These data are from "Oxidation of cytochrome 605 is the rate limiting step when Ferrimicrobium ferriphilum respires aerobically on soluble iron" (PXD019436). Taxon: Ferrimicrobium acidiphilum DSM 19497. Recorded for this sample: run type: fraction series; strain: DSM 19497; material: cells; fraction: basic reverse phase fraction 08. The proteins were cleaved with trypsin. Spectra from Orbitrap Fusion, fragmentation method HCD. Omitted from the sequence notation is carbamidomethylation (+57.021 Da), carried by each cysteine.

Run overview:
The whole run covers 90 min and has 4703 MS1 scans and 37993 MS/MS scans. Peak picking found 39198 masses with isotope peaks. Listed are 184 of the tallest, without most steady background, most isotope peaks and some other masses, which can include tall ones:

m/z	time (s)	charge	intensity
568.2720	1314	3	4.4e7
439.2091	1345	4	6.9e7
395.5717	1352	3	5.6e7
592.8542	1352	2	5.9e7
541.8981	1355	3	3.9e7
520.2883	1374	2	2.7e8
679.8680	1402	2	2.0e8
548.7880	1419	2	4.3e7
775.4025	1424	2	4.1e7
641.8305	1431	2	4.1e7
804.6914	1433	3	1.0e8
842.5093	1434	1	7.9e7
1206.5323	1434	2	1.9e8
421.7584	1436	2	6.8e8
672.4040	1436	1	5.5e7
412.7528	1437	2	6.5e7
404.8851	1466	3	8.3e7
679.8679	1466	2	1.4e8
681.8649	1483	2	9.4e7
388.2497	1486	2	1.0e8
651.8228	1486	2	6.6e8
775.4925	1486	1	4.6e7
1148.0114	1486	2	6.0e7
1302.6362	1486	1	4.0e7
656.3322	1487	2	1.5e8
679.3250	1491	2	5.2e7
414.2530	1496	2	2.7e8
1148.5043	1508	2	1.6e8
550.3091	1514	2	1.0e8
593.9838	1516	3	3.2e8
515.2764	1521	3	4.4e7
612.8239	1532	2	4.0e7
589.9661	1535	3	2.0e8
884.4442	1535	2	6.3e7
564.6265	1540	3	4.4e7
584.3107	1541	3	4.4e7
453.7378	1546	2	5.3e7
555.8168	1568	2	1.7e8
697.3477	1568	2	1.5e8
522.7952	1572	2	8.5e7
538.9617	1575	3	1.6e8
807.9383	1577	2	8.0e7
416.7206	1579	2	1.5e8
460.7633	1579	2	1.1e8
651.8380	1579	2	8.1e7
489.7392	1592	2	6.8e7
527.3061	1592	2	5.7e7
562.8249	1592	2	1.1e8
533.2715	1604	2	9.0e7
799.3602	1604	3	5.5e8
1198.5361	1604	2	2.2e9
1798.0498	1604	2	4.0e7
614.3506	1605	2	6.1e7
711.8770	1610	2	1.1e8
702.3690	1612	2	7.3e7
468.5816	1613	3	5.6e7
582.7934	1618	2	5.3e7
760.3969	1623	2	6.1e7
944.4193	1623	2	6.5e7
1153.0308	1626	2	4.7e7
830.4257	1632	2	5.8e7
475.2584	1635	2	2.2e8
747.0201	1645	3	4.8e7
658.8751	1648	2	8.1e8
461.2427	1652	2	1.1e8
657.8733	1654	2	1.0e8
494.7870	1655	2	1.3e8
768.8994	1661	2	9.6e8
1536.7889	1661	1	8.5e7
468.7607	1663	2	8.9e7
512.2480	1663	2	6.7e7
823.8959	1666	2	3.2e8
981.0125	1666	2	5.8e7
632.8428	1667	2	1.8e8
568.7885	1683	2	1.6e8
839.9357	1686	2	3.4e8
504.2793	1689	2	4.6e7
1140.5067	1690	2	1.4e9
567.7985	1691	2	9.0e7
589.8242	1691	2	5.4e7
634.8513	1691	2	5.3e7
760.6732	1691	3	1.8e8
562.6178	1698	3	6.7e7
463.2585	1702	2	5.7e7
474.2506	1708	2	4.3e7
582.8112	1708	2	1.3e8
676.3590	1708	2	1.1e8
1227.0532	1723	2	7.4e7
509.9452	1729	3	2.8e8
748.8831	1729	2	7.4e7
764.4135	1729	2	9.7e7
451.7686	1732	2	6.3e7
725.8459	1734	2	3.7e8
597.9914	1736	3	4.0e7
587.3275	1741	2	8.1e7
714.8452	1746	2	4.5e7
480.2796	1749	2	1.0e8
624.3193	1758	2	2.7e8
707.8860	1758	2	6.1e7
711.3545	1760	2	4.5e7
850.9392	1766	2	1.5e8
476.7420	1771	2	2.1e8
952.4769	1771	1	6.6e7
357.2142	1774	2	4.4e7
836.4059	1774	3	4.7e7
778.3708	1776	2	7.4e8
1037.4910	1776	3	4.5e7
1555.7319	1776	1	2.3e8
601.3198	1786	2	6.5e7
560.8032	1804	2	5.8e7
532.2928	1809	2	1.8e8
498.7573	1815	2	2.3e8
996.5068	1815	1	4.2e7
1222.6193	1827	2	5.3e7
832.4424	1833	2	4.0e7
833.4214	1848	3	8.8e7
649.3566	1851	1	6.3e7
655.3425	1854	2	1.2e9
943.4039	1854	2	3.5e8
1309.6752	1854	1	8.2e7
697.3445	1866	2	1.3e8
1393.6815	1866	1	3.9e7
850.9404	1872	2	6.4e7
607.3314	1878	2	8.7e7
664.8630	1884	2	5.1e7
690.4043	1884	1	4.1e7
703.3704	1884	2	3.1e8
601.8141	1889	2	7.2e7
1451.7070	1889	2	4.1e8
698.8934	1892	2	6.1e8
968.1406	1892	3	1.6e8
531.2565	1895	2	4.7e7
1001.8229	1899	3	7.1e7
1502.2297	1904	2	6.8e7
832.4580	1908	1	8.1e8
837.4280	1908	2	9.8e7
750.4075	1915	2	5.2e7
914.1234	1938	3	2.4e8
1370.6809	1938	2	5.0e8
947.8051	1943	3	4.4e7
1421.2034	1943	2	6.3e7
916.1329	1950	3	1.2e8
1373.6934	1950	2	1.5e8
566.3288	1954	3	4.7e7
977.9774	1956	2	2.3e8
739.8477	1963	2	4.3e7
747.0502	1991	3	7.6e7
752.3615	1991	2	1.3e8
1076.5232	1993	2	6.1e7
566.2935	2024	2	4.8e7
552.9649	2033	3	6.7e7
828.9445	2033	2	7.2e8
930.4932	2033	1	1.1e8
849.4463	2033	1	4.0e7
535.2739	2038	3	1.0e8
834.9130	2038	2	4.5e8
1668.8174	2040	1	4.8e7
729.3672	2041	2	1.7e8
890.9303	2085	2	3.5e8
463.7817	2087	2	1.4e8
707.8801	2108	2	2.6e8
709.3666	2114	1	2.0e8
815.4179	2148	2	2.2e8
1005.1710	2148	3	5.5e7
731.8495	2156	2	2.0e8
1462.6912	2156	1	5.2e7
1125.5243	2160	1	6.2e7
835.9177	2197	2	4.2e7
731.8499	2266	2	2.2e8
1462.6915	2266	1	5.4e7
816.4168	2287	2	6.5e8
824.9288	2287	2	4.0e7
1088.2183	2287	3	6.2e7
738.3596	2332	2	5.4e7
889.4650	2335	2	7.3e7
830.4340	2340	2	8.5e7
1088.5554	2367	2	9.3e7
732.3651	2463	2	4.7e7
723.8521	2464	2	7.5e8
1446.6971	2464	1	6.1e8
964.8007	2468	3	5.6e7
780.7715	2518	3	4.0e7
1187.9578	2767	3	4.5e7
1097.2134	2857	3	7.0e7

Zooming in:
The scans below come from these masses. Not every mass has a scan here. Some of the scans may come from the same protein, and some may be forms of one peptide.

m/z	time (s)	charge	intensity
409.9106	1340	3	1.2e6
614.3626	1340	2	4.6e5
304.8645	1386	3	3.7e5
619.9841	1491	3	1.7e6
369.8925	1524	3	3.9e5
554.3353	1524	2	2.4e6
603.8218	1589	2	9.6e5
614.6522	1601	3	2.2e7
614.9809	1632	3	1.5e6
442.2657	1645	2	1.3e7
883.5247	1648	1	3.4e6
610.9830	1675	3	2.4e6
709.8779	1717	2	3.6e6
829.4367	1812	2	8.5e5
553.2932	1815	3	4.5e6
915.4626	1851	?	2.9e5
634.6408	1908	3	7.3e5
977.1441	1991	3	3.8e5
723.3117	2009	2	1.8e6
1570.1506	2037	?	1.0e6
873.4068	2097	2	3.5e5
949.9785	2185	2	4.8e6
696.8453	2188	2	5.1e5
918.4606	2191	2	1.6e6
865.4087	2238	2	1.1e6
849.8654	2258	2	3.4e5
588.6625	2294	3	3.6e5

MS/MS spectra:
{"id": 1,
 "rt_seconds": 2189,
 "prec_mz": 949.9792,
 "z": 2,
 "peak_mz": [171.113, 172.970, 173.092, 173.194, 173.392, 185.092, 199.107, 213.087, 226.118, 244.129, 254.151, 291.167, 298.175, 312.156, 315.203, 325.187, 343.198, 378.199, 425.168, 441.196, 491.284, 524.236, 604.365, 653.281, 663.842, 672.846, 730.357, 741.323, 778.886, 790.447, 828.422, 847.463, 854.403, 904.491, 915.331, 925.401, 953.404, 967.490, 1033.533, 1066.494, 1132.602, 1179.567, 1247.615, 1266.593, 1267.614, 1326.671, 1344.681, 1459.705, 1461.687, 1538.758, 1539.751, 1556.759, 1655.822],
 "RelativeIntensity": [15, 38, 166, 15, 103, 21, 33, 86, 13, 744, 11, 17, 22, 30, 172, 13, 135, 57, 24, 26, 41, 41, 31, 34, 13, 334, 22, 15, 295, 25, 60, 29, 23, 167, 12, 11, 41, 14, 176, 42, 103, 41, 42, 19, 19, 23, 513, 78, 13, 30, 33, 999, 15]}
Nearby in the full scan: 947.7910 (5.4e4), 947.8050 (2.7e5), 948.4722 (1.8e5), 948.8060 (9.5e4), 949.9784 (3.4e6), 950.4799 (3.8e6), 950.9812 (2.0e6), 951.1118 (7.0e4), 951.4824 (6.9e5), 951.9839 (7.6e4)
Suggested sequence: TAAVPDPDVEGGWILSGSK
ID confidence: 99%
Peak annotations: 1556.76: y15 | 244.13: b3 | 1344.68: y13 | 672.85: y13²⁺ | 778.89: y15²⁺ | 1033.53: y10 | 315.20: a4 | 904.49: y9 | 173.09: b2 | 343.20: b4 | 1132.60: y11 | 213.09: internal PD | 1459.71: y14 | 828.42: y16²⁺ | 378.20: y4 | 524.24: internal PDPDV | 491.28: y5 | 653.28: internal PDPDVE | 1539.75: y15-H2O+i | 604.37: y6 | 1538.76: y15-H2O | 312.16: internal VPD | 847.46: y8 | 441.20: internal PDVE | 790.45: y7 | 425.17: internal PDPD | 1326.67: y13-H2O | 730.36: y14²⁺ | 185.09: internal PD-CO | 291.17: y3 | 171.11: internal AV | 1655.82: y16 | 325.19: b4-H2O | 226.12: b3-H2O | 663.84: y13-H2O²⁺

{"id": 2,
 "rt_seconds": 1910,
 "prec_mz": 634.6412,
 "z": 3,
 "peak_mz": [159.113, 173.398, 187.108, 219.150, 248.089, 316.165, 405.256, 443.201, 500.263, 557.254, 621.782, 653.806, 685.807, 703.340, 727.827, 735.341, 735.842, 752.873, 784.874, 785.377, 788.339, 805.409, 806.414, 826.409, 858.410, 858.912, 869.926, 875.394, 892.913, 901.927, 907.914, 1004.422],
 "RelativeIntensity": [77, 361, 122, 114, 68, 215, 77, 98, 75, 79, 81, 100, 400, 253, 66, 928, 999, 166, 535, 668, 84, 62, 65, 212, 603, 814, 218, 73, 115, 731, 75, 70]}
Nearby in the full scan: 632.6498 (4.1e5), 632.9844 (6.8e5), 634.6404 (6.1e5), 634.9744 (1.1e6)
Suggested sequence: VSFVVEQLDYDEM(ox)RR
ID confidence: 99%
Peak annotations: 735.84: y11²⁺+i | 735.34: y11²⁺ | 858.91: y13²⁺+i | 901.93: y14²⁺ | 785.38: y12²⁺+i | 858.41: y13²⁺ | 784.87: y12²⁺ | 685.81: y10²⁺ | 703.34: y11-CH4SO²⁺ | 869.93: y14-CH4SO²⁺ | 316.17: b3-H2O | 826.41: y13-CH4SO²⁺ | 752.87: y12-CH4SO²⁺ | 187.11: b2 | 892.91: y14-H2O²⁺ | 653.81: y10-CH4SO²⁺ | 443.20: y6²⁺ | 557.25: y8²⁺ | 159.11: a2

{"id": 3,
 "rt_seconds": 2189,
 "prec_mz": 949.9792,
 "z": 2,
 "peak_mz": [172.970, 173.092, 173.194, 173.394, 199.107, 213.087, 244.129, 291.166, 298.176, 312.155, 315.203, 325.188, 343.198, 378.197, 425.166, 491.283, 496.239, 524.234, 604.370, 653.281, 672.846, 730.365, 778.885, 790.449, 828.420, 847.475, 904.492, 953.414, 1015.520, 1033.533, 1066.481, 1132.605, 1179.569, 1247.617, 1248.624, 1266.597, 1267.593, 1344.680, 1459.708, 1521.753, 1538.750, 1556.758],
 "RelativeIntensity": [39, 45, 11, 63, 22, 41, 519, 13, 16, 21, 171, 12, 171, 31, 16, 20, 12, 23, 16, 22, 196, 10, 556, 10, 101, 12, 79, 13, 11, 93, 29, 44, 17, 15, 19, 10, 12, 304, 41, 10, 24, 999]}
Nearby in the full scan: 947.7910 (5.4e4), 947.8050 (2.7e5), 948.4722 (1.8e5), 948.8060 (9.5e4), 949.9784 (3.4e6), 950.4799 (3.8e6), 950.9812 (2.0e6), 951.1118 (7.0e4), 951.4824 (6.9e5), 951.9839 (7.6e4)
The same precursor as scan 1 and at about the same time. Recurring here: that scan's y11, y13, y13²⁺, y14, y14²⁺, y15, y15²⁺ and y16²⁺.
Suggested sequence: TAAVPDPDVEGGWILSGSK
ID confidence: 99%
Peak annotations: 1556.76: y15 | 778.89: y15²⁺ | 244.13: b3 | 1344.68: y13 | 672.85: y13²⁺ | 315.20: a4 | 343.20: b4 | 828.42: y16²⁺ | 1033.53: y10 | 904.49: y9 | 173.09: b2 | 1132.61: y11 | 1459.71: y14 | 213.09: internal PD | 378.20: y4 | 1538.75: y15-H2O | 524.23: internal PDPDV | 653.28: internal PDPDVE | 312.16: internal VPD | 491.28: y5 | 1248.62: y12+i | 425.17: internal PDPD | 604.37: y6 | 1247.62: y12 | 291.17: y3 | 847.48: y8 | 325.19: b4-H2O | 1015.52: y10-H2O | 730.37: y14²⁺ | 790.45: y7 | 1521.75: b15

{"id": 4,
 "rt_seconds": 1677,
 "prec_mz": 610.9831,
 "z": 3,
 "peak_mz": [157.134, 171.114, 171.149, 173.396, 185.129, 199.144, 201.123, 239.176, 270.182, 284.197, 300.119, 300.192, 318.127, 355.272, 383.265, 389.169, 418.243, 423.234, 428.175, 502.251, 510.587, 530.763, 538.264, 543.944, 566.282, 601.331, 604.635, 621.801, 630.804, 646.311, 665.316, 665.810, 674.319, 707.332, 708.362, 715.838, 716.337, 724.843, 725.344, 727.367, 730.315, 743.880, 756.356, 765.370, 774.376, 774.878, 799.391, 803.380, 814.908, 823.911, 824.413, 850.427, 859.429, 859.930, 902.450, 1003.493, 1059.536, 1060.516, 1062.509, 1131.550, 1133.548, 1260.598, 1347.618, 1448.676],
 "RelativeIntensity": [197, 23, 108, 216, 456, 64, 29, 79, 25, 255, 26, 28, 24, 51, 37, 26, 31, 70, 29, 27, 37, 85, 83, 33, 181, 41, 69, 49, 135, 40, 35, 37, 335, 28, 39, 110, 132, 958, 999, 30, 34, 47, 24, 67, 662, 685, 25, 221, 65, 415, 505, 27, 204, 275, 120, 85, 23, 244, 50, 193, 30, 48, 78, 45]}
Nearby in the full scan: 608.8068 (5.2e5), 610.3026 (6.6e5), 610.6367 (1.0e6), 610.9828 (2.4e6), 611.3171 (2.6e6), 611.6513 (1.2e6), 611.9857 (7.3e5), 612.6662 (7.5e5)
Suggested sequence: IAVVTSEAGTVQHDFTR
ID confidence: 99%
Peak annotations: 725.34: y13²⁺+i | 724.84: y13²⁺ | 774.88: y14²⁺+i | 774.38: y14²⁺ | 824.41: y15²⁺+i | 185.13: b2 | 823.91: y15²⁺ | 674.32: y12²⁺ | 859.93: y16²⁺+i | 284.20: b3 | 1060.52: y9 | 803.38: y6 | 859.43: y16²⁺ | 157.13: a2 | 1131.55: y10 | 566.28: y10²⁺ | 630.80: y11²⁺ | 716.34: y13-H2O²⁺+i | 902.45: y7 | 715.84: y13-H2O²⁺ | 171.15: internal VV-CO | 530.76: y9²⁺ | 1003.49: y8 | 538.26: y4 | 1347.62: y12 | 423.23: y3 | 765.37: y14-H2O²⁺ | 814.91: y15-H2O²⁺ | 199.14: internal VV | 355.27: a4 | 621.80: y11-H2O²⁺ | 1260.60: y11 | 1448.68: y13 | 665.81: y12-NH3²⁺ | 383.27: b4 | 665.32: y12-H2O²⁺ | 201.12: internal VT | 300.19: internal VVT | 850.43: y16-H2O²⁺ | 502.25: y8²⁺ | 389.17: internal TSEA | 300.12: internal TSE-H2O | 270.18: internal AVV | 318.13: internal TSE | 171.11: internal AV

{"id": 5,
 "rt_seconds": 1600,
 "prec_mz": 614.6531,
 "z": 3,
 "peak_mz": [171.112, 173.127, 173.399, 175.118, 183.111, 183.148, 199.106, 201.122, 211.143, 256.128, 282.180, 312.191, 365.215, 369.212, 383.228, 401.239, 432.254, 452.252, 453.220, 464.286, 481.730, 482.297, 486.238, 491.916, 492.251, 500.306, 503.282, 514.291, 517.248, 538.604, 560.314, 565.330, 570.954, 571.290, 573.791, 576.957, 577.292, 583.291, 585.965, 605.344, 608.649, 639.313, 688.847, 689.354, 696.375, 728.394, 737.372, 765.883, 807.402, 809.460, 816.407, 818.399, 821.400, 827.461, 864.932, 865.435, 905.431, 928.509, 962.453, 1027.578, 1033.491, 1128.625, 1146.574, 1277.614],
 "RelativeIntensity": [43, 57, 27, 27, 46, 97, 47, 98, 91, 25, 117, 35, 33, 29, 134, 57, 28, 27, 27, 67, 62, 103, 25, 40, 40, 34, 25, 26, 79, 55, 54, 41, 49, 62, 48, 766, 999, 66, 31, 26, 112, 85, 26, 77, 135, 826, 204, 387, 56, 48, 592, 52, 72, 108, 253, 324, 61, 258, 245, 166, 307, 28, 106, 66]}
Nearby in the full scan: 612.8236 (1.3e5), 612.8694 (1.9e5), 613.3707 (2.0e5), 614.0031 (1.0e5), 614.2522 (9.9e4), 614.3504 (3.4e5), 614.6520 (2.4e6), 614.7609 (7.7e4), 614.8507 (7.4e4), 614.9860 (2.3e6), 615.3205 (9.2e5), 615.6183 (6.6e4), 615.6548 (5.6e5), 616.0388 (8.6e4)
Suggested sequence: LPTGPVMIAGSEEQKER
ID confidence: 99%
Peak annotations: 577.29: y16³⁺+i | 576.96: y16³⁺ | 816.41: y15²⁺ | 765.88: y14²⁺ | 865.44: y16²⁺+i | 1033.49: y9 | 864.93: y16²⁺ | 962.45: y8 | 737.37: y13²⁺ | 696.38: b7 | 608.65: precursor-H2O³⁺ | 1146.57: y10 | 183.15: a2 | 211.14: b2 | 639.31: y11²⁺ | 517.25: y9²⁺ | 689.35: y5 | 1277.61: y11 | 583.29: internal PTGPVM | 481.73: y8²⁺ | 905.43: y7 | 807.40: y15-H2O²⁺ | 560.31: y4 | 818.40: y6 | 809.46: b8 | 573.79: y10²⁺ | 199.11: internal PT | 171.11: internal PT-CO | 565.33: b6 | 312.19: b3 | 369.21: b4 | 432.25: y3 | 453.22: y7²⁺ | 175.12: y1 | 452.25: internal PTGPV | 688.85: y12²⁺ | 256.13: internal PTG
Likely interfering peptide: VTVTVPQGELGK, charge 2, m/z 614.35; its peaks: 201.12: b2 | 401.24: b4 | 500.31: b5 | 503.28: y5 | 728.39: y7 | 827.46: y8 | 928.51: y9 | 1027.58: y10 | 1128.63: y11

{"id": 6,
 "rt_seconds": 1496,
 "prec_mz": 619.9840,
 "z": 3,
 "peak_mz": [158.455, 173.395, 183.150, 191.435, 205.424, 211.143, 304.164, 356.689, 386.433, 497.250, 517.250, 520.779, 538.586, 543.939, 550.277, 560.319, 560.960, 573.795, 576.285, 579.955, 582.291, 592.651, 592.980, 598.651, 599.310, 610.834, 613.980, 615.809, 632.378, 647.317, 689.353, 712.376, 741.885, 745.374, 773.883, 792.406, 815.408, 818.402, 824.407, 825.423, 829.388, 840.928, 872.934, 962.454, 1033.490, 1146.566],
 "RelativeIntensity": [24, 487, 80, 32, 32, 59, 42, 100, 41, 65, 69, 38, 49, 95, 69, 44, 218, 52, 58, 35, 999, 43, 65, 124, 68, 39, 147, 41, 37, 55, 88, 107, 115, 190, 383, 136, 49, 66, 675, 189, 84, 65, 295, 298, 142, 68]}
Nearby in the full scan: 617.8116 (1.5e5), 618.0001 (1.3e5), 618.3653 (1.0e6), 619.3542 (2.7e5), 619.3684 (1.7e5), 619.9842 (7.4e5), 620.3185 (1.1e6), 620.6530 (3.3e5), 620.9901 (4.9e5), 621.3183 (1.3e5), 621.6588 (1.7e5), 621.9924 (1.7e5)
Relative to scan 5, this peptide measures about 15.99 Da heavier. The peaks in common include scan 5's y4, y5, y6, y8, y9, y9²⁺, y10 and y10²⁺. Moved by the same mass, divided by the ion's charge: that scan's b7 to 712.38, y11²⁺ to 647.32, y13²⁺ to 745.37, y14²⁺ to 773.88, y15²⁺ to 824.41.
Suggested sequence: LPTGPVM(ox)IAGSEEQKER
ID confidence: 99%
Peak annotations: 582.29: y16³⁺ | 824.41: y15²⁺ | 773.88: y14²⁺ | 962.45: y8 | 872.93: y16²⁺ | 745.37: y13²⁺ | 613.98: precursor-H2O³⁺ | 1033.49: y9 | 792.41: y15-CH4SO²⁺ | 598.65: precursor-CH4SO³⁺ | 741.89: y14-CH4SO²⁺ | 712.38: b7 | 689.35: y5 | 183.15: a2 | 517.25: y9²⁺ | 1146.57: y10 | 818.40: y6 | 840.93: y16-CH4SO²⁺ | 211.14: b2 | 647.32: y11²⁺ | 573.80: y10²⁺ | 815.41: y15-H2O²⁺ | 560.32: y4 | 304.16: y2

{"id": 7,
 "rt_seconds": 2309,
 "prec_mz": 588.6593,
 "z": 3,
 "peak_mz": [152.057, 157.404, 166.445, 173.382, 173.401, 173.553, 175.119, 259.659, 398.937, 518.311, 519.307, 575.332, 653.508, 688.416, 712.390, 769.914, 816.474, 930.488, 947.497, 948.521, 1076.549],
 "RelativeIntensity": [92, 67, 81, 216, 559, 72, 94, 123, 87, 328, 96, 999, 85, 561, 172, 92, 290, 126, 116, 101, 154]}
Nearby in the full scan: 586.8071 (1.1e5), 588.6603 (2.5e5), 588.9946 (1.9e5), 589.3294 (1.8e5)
Suggested sequence: LPKPFYAMQLGPVFR
ID confidence: 90%
Peak annotations: 575.33: y5 | 688.42: y6 | 518.31: y4 | 816.47: y7 | 930.49: b8-H2O | 259.66: y4²⁺ | 175.12: y1

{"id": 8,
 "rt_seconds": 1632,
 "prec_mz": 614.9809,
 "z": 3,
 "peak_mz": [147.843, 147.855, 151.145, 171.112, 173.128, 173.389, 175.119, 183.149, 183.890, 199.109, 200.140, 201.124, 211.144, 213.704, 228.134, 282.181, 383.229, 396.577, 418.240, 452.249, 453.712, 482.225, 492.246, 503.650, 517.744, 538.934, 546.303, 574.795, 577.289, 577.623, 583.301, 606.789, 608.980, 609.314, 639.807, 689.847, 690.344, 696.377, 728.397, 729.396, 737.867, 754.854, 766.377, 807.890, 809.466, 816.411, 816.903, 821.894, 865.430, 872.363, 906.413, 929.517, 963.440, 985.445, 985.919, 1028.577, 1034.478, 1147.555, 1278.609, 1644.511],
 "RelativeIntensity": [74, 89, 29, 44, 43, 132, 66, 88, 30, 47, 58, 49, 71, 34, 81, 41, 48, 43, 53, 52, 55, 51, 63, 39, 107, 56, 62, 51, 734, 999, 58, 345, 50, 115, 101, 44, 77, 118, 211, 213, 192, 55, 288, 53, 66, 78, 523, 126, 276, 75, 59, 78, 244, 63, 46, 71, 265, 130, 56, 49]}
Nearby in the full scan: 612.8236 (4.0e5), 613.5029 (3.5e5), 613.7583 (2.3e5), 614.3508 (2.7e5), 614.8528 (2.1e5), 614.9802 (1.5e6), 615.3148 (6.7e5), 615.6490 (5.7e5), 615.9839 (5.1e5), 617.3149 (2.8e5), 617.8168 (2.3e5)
Against scan 5, this peptide measures about 0.98 Da heavier. The peaks in common include scan 5's b2, b7, b8 and y1. Shifted by that mass, divided by the ion's charge: that scan's y5 to 690.34, y7 to 906.41, y7²⁺ to 453.71, y8 to 963.44, y8²⁺ to 482.23.
Suggested sequence: LPTGPVMIAGSEEQ(deam)KER
ID confidence: 95%
Peak annotations: 577.62: y16³⁺+i | 577.29: y16³⁺ | 816.90: y15²⁺ | 766.38: y14²⁺ | 865.43: y16²⁺ | 1034.48: y9 | 963.44: y8 | 737.87: y13²⁺ | 1147.56: y10 | 696.38: b7 | 609.31: precursor-NH3³⁺ | 517.74: y9²⁺ | 639.81: y11²⁺ | 183.15: a2 | 690.34: y5 | 211.14: b2 | 175.12: y1 | 809.47: b8 | 906.41: y7 | 1278.61: y11 | 453.71: y7²⁺ | 807.89: y15-H2O²⁺ | 452.25: internal PTGPV | 482.23: y8²⁺ | 608.98: precursor-H2O³⁺ | 199.11: internal PT | 171.11: internal PT-CO

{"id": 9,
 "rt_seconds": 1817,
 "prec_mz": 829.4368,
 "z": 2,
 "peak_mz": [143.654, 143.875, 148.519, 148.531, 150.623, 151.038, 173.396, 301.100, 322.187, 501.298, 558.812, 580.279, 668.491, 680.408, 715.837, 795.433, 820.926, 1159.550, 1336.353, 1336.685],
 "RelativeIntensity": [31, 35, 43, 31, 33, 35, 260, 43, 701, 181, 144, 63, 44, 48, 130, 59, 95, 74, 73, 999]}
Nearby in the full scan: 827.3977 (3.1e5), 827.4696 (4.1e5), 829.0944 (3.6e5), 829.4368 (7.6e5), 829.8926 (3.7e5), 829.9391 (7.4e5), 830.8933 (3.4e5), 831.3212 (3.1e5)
Suggested sequence: ANQIDDRPVVIDFR
ID confidence: 60%
Lower-ranked matches: anything else - 40%
Peak annotations: 1336.69: b12 | 322.19: y2 | 501.30: y8²⁺ | 558.81: y9²⁺ | 820.93: precursor-NH3²⁺

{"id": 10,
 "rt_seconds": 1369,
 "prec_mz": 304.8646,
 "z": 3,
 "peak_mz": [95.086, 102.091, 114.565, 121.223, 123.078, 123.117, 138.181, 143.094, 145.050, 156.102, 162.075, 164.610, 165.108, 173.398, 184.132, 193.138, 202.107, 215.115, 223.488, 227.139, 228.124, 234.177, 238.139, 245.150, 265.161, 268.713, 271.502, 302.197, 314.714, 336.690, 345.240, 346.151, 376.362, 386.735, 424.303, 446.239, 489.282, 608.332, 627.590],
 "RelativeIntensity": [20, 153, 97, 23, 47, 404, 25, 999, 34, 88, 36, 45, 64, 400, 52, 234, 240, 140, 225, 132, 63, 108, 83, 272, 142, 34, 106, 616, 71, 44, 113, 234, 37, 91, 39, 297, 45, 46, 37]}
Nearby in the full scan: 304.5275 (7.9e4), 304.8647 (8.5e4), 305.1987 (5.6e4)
Suggested sequence: none found

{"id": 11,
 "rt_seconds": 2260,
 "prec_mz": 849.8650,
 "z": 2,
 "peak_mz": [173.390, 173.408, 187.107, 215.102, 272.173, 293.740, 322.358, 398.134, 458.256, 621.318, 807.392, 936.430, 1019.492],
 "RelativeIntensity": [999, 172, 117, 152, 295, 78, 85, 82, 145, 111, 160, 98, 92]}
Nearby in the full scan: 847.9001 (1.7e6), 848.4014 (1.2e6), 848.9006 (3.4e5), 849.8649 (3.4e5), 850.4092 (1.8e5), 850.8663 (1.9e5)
Suggested sequence: DVANDTM(ox)EWYWPR
ID confidence: 99%
Peak annotations: 272.17: y2 | 807.39: y5 | 215.10: b2 | 458.26: y3 | 187.11: a2 | 621.32: y4 | 936.43: y6

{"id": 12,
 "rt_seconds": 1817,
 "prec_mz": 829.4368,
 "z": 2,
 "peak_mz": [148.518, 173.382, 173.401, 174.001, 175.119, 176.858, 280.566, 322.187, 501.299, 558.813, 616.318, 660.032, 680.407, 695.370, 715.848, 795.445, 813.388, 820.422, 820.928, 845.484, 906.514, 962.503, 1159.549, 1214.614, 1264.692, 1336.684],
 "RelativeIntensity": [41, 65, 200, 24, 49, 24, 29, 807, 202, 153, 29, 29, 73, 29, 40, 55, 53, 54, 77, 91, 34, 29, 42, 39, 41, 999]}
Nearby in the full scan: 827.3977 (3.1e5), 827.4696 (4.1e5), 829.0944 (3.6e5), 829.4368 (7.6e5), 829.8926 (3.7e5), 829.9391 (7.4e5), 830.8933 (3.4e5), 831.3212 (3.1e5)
Suggested sequence: ANQIDDRPVVIDFR
ID confidence: 90%
Peak annotations: 1336.68: b12 | 322.19: y2 | 501.30: y8²⁺ | 558.81: y9²⁺ | 845.48: y7 | 820.93: precursor-NH3²⁺ | 820.42: precursor-H2O²⁺ | 813.39: b7 | 175.12: y1 | 1214.61: y10-NH3 | 616.32: y10²⁺

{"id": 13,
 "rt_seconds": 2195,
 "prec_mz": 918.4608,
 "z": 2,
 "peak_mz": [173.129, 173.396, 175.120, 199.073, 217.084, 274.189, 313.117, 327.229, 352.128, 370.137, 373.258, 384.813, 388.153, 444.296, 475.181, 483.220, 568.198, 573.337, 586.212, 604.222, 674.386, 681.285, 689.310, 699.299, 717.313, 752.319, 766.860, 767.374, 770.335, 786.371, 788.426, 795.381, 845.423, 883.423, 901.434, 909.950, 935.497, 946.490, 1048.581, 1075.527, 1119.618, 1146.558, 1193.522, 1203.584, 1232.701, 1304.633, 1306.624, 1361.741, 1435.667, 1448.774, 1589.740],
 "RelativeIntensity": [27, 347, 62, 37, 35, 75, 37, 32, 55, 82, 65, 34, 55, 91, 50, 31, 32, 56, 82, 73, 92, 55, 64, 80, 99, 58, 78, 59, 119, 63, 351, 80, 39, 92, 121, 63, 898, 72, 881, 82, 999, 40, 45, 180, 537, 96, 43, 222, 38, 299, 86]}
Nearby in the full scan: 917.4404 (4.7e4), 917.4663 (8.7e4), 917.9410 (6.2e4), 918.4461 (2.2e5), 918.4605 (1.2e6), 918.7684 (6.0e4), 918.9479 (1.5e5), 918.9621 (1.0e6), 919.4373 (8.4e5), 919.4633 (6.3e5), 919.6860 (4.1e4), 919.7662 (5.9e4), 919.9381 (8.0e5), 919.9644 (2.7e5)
Suggested sequence: GGGSESELALFNTEAVVR
ID confidence: 99%
Peak annotations: 1119.62: y10 | 935.50: y8 | 1048.58: y9 | 1232.70: y11 | 788.43: y7 | 1448.77: y13 | 1361.74: y12 | 901.43: b10 | 770.34: b9-H2O | 717.31: b8 | 674.39: y6 | 883.42: b10-H2O | 444.30: y4 | 586.21: b7-H2O | 370.14: b5-H2O | 699.30: b8-H2O | 274.19: y2 | 604.22: b7 | 373.26: y3 | 689.31: a8 | 909.95: precursor-NH3²⁺ | 175.12: y1 | 573.34: y5 | 388.15: b5 | 475.18: b6 | 199.07: internal SE-H2O | 217.08: internal SE

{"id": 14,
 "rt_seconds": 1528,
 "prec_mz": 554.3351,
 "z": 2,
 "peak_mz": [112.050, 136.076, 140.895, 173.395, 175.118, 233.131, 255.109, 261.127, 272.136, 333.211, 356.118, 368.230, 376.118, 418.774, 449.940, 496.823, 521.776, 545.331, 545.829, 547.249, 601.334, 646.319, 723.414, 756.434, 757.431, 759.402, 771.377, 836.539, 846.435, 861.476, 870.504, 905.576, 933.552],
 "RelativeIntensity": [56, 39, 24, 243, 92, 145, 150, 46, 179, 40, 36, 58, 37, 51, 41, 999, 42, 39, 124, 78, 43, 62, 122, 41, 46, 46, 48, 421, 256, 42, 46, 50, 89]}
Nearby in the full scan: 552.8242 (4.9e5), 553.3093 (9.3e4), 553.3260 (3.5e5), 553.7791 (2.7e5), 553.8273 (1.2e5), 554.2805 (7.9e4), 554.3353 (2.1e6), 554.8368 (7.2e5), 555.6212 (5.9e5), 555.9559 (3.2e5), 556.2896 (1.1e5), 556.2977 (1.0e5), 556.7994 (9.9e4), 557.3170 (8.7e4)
Suggested sequence: DRPLAAVPLR
ID confidence: 90%
Peak annotations: 496.82: y9²⁺ | 836.54: y8 | 272.14: b2 | 255.11: b2-NH3 | 545.83: precursor-NH3²⁺ | 723.41: b7 | 175.12: y1 | 933.55: b9 | 368.23: y3-NH3 | 418.77: y8²⁺ | 545.33: precursor-H2O²⁺
Likely interfering peptide: M(ox)ISLVEGADR, charge 2, m/z 553.78; its peaks: 261.13: b2 | 547.25: y5 | 646.32: y6 | 759.40: y7 | 846.44: y8

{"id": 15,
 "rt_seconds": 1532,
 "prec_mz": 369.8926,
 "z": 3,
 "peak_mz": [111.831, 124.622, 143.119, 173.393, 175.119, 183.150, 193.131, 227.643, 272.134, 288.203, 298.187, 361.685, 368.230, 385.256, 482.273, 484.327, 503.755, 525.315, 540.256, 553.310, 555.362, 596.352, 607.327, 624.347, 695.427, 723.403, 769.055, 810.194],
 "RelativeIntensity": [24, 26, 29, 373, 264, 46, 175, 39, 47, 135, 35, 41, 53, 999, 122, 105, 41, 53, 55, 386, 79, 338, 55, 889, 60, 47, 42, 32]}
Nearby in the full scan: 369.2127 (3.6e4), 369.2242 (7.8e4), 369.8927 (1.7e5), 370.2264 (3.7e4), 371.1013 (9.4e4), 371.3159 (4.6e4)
Suggested sequence: DRPLAAVPLR
ID confidence: 99%
Peak annotations: 385.26: y3 | 624.35: b6 | 553.31: b5 | 596.35: a6 | 175.12: y1 | 193.13: y3²⁺ | 288.20: y2 | 482.27: b4 | 484.33: y4 | 555.36: y5 | 525.32: a5 | 368.23: y3-NH3 | 272.13: b2

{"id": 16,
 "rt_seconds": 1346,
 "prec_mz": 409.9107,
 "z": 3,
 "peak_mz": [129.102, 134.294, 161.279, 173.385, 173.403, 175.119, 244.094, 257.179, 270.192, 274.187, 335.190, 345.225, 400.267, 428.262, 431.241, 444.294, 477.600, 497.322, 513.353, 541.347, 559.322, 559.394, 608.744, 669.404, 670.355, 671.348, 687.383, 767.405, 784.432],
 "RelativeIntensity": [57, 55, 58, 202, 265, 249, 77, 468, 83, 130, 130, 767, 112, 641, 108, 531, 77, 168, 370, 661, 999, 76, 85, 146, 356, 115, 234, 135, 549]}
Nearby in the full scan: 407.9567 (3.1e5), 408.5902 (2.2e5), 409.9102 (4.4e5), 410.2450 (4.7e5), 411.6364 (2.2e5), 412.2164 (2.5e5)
Suggested sequence: LRGTIQDVAVR
ID confidence: 99%
Peak annotations: 559.32: y5 | 345.23: y3 | 541.35: b5 | 428.26: b4 | 784.43: b7 | 444.29: y4 | 513.35: a5 | 670.36: y6-NH3 | 175.12: y1 | 687.38: y6 | 669.40: b6 | 767.41: b7-NH3 | 274.19: y2 | 335.19: y6-H2O²⁺ | 400.27: a4 | 270.19: b2 | 244.09: internal QD

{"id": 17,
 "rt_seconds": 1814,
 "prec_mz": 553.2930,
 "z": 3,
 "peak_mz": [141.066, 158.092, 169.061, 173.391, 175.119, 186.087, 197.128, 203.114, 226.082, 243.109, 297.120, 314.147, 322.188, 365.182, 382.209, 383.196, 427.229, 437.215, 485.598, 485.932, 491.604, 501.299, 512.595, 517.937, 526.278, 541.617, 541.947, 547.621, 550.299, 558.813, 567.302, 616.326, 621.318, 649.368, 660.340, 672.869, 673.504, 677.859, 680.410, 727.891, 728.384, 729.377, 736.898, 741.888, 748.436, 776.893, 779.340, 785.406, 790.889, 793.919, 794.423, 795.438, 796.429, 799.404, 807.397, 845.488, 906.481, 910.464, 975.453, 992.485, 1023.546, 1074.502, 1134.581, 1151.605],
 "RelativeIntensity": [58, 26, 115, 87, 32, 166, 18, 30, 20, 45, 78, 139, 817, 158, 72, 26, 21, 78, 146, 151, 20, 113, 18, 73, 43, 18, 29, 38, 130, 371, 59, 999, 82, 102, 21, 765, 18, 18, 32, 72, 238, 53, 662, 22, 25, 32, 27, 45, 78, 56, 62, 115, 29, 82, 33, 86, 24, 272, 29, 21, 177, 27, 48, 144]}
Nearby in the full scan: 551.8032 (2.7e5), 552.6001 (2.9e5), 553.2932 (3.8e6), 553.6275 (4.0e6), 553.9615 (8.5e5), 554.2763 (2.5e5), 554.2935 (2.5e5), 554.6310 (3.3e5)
The same neutral mass as scan 12, at another charge and at about the same time. Recurring here: scan 12's y1, y2, y7, y8²⁺, y9²⁺ and y10²⁺.
Suggested sequence: ANQIDDRPVVIDFR
ID confidence: 99%
Peak annotations: 616.33: y10²⁺ | 322.19: y2 | 672.87: y11²⁺ | 736.90: y12²⁺ | 558.81: y9²⁺ | 728.38: y12-NH3²⁺ | 186.09: b2 | 314.15: b3 | 550.30: y4 | 169.06: b2-NH3 | 501.30: y8²⁺ | 649.37: y5 | 845.49: y7 | 297.12: b3-NH3 | 437.22: y3 | 727.89: y12-H2O²⁺ | 794.42: y13²⁺+i | 793.92: y13²⁺ | 785.41: y13-NH3²⁺ | 243.11: internal NQ | 547.62: precursor-NH3³⁺ | 175.12: y1 | 158.09: a2 | 748.44: y6 | 660.34: b12-NH3²⁺ | 427.23: b4 | 992.49: b9-NH3 | 491.60: y12³⁺ | 197.13: internal PV

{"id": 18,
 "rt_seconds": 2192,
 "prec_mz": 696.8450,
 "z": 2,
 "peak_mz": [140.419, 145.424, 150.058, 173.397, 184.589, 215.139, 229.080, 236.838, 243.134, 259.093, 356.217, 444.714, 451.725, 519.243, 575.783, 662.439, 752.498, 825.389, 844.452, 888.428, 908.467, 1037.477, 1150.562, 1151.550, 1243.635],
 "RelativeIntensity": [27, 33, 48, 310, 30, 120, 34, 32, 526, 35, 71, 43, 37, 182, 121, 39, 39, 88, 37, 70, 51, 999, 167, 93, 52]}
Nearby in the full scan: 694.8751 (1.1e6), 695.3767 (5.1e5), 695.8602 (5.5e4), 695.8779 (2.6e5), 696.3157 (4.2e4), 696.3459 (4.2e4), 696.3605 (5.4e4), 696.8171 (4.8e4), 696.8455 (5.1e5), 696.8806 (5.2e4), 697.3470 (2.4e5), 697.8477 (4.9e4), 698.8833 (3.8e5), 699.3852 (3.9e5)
Suggested sequence: LEIPDDRFTGVM
ID confidence: 80%
Lower-ranked matches: anything else - 20%
Peak annotations: 1037.48: y9 | 243.13: b2 | 519.24: y9²⁺ | 1150.56: y10 | 575.78: y10²⁺ | 215.14: a2 | 825.39: y7 | 356.22: b3 | 1243.64: b11 | 150.06: y1

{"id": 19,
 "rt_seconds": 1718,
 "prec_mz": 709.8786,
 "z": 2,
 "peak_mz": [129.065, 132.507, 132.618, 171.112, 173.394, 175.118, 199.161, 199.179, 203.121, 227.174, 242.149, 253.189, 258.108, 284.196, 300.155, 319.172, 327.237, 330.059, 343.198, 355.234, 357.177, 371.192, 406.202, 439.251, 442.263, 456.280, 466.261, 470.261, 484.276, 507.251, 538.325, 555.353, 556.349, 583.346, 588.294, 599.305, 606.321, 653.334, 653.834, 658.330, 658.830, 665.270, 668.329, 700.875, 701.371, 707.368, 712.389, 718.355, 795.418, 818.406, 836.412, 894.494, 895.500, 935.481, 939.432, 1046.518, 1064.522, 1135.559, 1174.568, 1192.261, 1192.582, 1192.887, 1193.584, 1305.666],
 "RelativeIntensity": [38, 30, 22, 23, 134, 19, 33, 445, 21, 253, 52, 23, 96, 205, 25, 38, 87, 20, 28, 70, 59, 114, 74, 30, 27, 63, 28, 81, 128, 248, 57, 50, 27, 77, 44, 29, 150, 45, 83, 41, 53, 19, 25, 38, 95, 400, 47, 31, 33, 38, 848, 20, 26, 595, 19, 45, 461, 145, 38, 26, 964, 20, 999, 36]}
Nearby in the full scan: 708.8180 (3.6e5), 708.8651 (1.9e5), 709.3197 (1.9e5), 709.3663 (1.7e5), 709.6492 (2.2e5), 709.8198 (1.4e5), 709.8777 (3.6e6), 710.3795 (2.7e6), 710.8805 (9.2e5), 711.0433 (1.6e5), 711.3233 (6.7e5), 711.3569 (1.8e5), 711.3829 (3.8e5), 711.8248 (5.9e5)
Suggested sequence: LLGAEVETVTSGSR
ID confidence: 99%
Peak annotations: 1193.58: y12+i | 1192.58: y12 | 836.41: y8 | 935.48: y9 | 1064.52: y10 | 199.18: a2 | 707.37: y7 | 227.17: b2 | 507.25: y5 | 284.20: b3 | 606.32: y6 | 1135.56: y11 | 484.28: b5 | 371.19: internal LGAE | 258.11: internal GAE | 701.37: precursor-NH3²⁺ | 327.24: a4 | 583.35: b6 | 406.20: y4 | 355.23: b4 | 456.28: a5 | 357.18: internal GAEV | 242.15: internal LGA | 555.35: a6 | 712.39: b7 | 1046.52: y10-H2O | 653.33: y13²⁺ | 818.41: y8-H2O | 700.88: precursor-H2O²⁺ | 1174.57: y12-H2O | 129.07: internal GA | 319.17: y3 | 1305.67: y13 | 795.42: b8-H2O | 300.16: internal AEV | 171.11: internal LG | 894.49: b9-H2O | 175.12: y1

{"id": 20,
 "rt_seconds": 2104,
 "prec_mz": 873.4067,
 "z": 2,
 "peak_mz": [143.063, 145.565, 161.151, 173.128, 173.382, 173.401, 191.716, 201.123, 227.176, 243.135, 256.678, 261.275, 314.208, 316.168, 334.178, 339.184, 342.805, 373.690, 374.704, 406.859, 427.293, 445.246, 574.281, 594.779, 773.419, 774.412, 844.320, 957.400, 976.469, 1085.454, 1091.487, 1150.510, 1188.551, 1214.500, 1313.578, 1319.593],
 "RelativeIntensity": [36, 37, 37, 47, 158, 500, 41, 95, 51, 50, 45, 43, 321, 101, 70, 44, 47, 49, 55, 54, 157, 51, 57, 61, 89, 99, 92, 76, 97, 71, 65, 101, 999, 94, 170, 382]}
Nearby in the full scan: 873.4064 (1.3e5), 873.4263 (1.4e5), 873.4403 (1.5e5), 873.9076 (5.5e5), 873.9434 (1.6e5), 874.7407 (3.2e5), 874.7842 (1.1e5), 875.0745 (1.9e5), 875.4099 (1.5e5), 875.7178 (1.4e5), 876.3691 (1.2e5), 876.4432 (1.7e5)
Suggested sequence: VSFVVEQLDYDEM(ox)R
ID confidence: 90%
Peak annotations: 1313.58: y10 | 1150.51: y9-CH4SO | 316.17: b3-H2O | 1214.50: y9 | 844.32: y6 | 957.40: y7 | 1085.45: y8 | 334.18: b3
Likely interfering peptide: SLLIMPDSDISEQAAR, charge 2, m/z 873.44; its peaks: 201.12: b2 | 314.21: b3 | 427.29: b4 | 774.41: y7 | 976.47: y9 | 1188.55: y11 | 1319.59: y12

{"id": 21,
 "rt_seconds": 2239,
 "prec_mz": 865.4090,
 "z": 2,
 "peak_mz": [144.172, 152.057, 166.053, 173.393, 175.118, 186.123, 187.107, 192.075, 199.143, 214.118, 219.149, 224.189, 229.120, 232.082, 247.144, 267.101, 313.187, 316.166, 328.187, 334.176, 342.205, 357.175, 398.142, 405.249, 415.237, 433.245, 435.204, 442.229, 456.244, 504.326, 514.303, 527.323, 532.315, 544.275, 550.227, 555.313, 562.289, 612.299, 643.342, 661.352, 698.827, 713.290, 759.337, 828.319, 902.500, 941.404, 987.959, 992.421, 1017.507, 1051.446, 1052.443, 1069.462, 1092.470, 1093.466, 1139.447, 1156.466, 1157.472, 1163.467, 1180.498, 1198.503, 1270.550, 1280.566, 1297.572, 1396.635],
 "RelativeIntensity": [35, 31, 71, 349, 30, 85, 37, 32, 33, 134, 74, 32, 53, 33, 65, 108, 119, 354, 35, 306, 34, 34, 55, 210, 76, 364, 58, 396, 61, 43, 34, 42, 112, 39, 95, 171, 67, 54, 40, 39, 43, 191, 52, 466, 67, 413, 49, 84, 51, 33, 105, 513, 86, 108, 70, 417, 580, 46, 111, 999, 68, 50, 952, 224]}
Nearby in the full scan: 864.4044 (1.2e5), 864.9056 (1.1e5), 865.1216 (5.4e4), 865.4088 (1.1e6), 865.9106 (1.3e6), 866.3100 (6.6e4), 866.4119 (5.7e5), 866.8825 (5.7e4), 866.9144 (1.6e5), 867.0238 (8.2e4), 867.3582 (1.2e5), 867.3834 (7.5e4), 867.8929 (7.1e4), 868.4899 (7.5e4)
Relative to scan 20, this peptide measures about 16.00 Da lighter. Shared peaks include scan 20's b3. Shifted by that mass: that scan's y6 to 828.32, y7 to 941.40, y8 to 1069.46, y9 to 1198.50, y10 to 1297.57.
Suggested sequence: VSFVVEQLDYDEMR
ID confidence: 99%
Peak annotations: 1198.50: y9 | 1297.57: y10 | 1069.46: y8 | 828.32: y6 | 941.40: y7 | 433.25: b4 | 316.17: b3-H2O | 334.18: b3 | 1396.64: y11 | 405.25: a4 | 713.29: y5 | 532.32: b5 | 1180.50: y9-H2O | 1052.44: y8-NH3 | 550.23: y4 | 415.24: b4-H2O | 219.15: internal FV-CO | 902.50: b8 | 247.14: internal FV | 456.24: internal VVEQ | 435.20: y3 | 229.12: internal VE | 1017.51: b9 | 1280.57: y10-NH3 | 698.83: y11²⁺ | 643.34: b6-H2O | 661.35: b6 | 187.11: b2 | 328.19: internal VVE | 514.30: b5-H2O | 357.18: internal VEQ | 1051.45: y8-H2O | 199.14: internal VV | 175.12: y1

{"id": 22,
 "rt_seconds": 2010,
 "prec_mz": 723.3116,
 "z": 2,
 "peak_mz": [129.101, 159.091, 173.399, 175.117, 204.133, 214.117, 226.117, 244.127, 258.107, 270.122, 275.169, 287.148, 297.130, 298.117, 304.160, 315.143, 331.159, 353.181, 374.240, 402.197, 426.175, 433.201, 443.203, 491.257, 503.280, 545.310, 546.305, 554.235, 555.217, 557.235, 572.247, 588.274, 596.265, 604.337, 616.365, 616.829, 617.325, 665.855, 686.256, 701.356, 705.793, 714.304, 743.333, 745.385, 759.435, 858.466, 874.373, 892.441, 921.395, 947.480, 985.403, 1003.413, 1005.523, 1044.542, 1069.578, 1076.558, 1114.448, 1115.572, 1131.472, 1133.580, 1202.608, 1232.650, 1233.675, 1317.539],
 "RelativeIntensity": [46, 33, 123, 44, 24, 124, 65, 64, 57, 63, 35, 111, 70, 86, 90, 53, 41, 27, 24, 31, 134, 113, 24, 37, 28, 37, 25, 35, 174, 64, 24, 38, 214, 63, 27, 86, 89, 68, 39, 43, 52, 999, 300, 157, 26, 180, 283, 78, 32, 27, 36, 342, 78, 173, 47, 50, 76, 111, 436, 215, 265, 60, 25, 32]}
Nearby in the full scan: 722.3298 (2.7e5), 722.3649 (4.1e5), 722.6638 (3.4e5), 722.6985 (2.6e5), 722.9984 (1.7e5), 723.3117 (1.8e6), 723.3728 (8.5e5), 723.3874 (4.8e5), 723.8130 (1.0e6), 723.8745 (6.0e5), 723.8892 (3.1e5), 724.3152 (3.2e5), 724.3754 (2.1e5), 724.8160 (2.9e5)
Suggested sequence: QWQEMFYEER
ID confidence: 99%
Peak annotations: 714.30: precursor-H2O²⁺ | 1131.47: y8 | 1003.41: y7 | 743.33: y5 | 874.37: y6 | 596.27: y4 | 555.22: b4-NH3 | 426.18: b3-NH3 | 433.20: y3 | 287.15: a2 | 304.16: y2 | 298.12: b2-NH3 | 1114.45: y8-NH3 | 297.13: b2-H2O | 557.24: y8-H2O²⁺ | 258.11: internal QE | 315.14: b2 | 175.12: y1 | 686.26: b5-NH3 | 985.40: y7-H2O | 554.24: b4-H2O | 159.09: imm. W | 1317.54: y9 | 443.20: b3 | 572.25: b4
Likely interfering peptide: DKSAWLQALEER, charge 2, m/z 723.37; its peaks: 244.13: b2 | 331.16: b3 | 402.20: b4 | 588.27: b5 | 617.33: y5 | 701.36: b6 | 745.39: y6 | 858.47: y7 | 1044.54: y8 | 1115.57: y9 | 1202.61: y10

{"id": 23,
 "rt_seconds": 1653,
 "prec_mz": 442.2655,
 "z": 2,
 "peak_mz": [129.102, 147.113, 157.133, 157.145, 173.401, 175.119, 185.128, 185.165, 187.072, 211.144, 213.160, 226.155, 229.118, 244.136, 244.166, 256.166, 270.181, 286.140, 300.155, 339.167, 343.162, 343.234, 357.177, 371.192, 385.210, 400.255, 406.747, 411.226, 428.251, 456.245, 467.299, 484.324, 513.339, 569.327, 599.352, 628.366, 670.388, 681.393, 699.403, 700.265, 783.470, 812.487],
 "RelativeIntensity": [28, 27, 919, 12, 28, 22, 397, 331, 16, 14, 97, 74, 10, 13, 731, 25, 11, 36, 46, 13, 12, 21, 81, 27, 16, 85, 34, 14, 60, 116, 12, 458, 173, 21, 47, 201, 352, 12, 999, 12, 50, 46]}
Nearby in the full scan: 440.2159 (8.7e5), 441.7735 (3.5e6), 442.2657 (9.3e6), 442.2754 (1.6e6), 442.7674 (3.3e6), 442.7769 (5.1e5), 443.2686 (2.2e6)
Suggested sequence: ALADLGVPK
ID confidence: 99%
Peak annotations: 699.40: y7 | 157.13: a2 | 244.17: y2 | 185.13: b2 | 628.37: y6 | 513.34: y5 | 400.26: y4 | 357.18: internal ADLG | 226.16: y2-H2O | 300.16: internal LAD | 812.49: y8 | 286.14: internal DLG | 406.75: y8²⁺ | 129.10: y1-H2O | 371.19: b4 | 147.11: y1 | 256.17: b3 | 343.23: y3 | 187.07: internal AD | 385.21: internal DLGV | 681.39: y7-H2O | 270.18: internal LGV | 229.12: internal DL
Likely interfering peptide: VIADPLVR, charge 2, m/z 441.77; its peaks: 175.12: y1 | 213.16: b2 | 484.32: y4 | 599.35: y5 | 670.39: y6 | 783.47: y7

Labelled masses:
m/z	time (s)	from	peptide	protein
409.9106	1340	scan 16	LRGTIQDVAVR	xseA
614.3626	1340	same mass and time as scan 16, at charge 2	LRGTIQDVAVR	xseA
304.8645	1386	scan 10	unknown	-
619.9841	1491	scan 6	LPTGPVM(ox)IAGSEEQKER	mmgC3
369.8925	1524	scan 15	DRPLAAVPLR	xseA
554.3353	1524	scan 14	DRPLAAVPLR	xseA
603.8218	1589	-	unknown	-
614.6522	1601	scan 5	LPTGPVMIAGSEEQKER	mmgC3
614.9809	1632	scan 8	LPTGPVMIAGSEEQ(deam)KER	mmgC3
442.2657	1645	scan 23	ALADLGVPK	hisS
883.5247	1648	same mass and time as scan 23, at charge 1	ALADLGVPK	hisS
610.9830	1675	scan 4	IAVVTSEAGTVQHDFTR	xseA
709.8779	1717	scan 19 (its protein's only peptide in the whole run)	LLGAEVETVTSGSR	trpB (rests on one peptide)
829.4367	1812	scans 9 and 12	ANQIDDRPVVIDFR	ilvB1
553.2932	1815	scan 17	ANQIDDRPVVIDFR	ilvB1
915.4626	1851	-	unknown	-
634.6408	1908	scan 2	VSFVVEQLDYDEM(ox)RR	xseA
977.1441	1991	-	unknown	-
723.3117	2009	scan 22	QWQEMFYEER	ilvB1
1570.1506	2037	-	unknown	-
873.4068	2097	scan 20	VSFVVEQLDYDEM(ox)R	xseA
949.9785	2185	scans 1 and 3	TAAVPDPDVEGGWILSGSK	mmgC3
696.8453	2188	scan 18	LEIPDDRFTGVM (uncertain)	hisS, if the peptide is right
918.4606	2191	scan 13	GGGSESELALFNTEAVVR	xseA
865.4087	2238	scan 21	VSFVVEQLDYDEMR	xseA
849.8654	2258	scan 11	DVANDTM(ox)EWYWPR	ilvB1
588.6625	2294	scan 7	LPKPFYAMQLGPVFR	hisS

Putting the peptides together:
- Scans 1, 3, 5, 6 and 8: 2 peptides of Acyl-CoA dehydrogenase (mmgC3, A0A0D8FUZ2). These scans cover residues 92-108 and 138-156 of its 391 residues.
- Scans 2, 4, 13, 14, 15, 16, 20 and 21: 6 peptides of Exodeoxyribonuclease 7 large subunit (xseA, A0A0D8FT59). These scans cover residues 32-42, 106-120, 144-170 and 217-234 of its 457 residues.
- Scans 7 and 23: 2 peptides of Histidine--tRNA ligase (hisS, A0A0D8FTV4). These scans cover residues 108-122 and 243-251 of its 424 residues. Scan 18 may belong here too.
- Scans 11, 12, 17 and 22: 3 peptides of Acetolactate synthase (ilvB1, A0A0D8FW45). These scans cover residues 162-174, 476-485 and 525-538 of its 568 residues. Scan 9 may belong here too.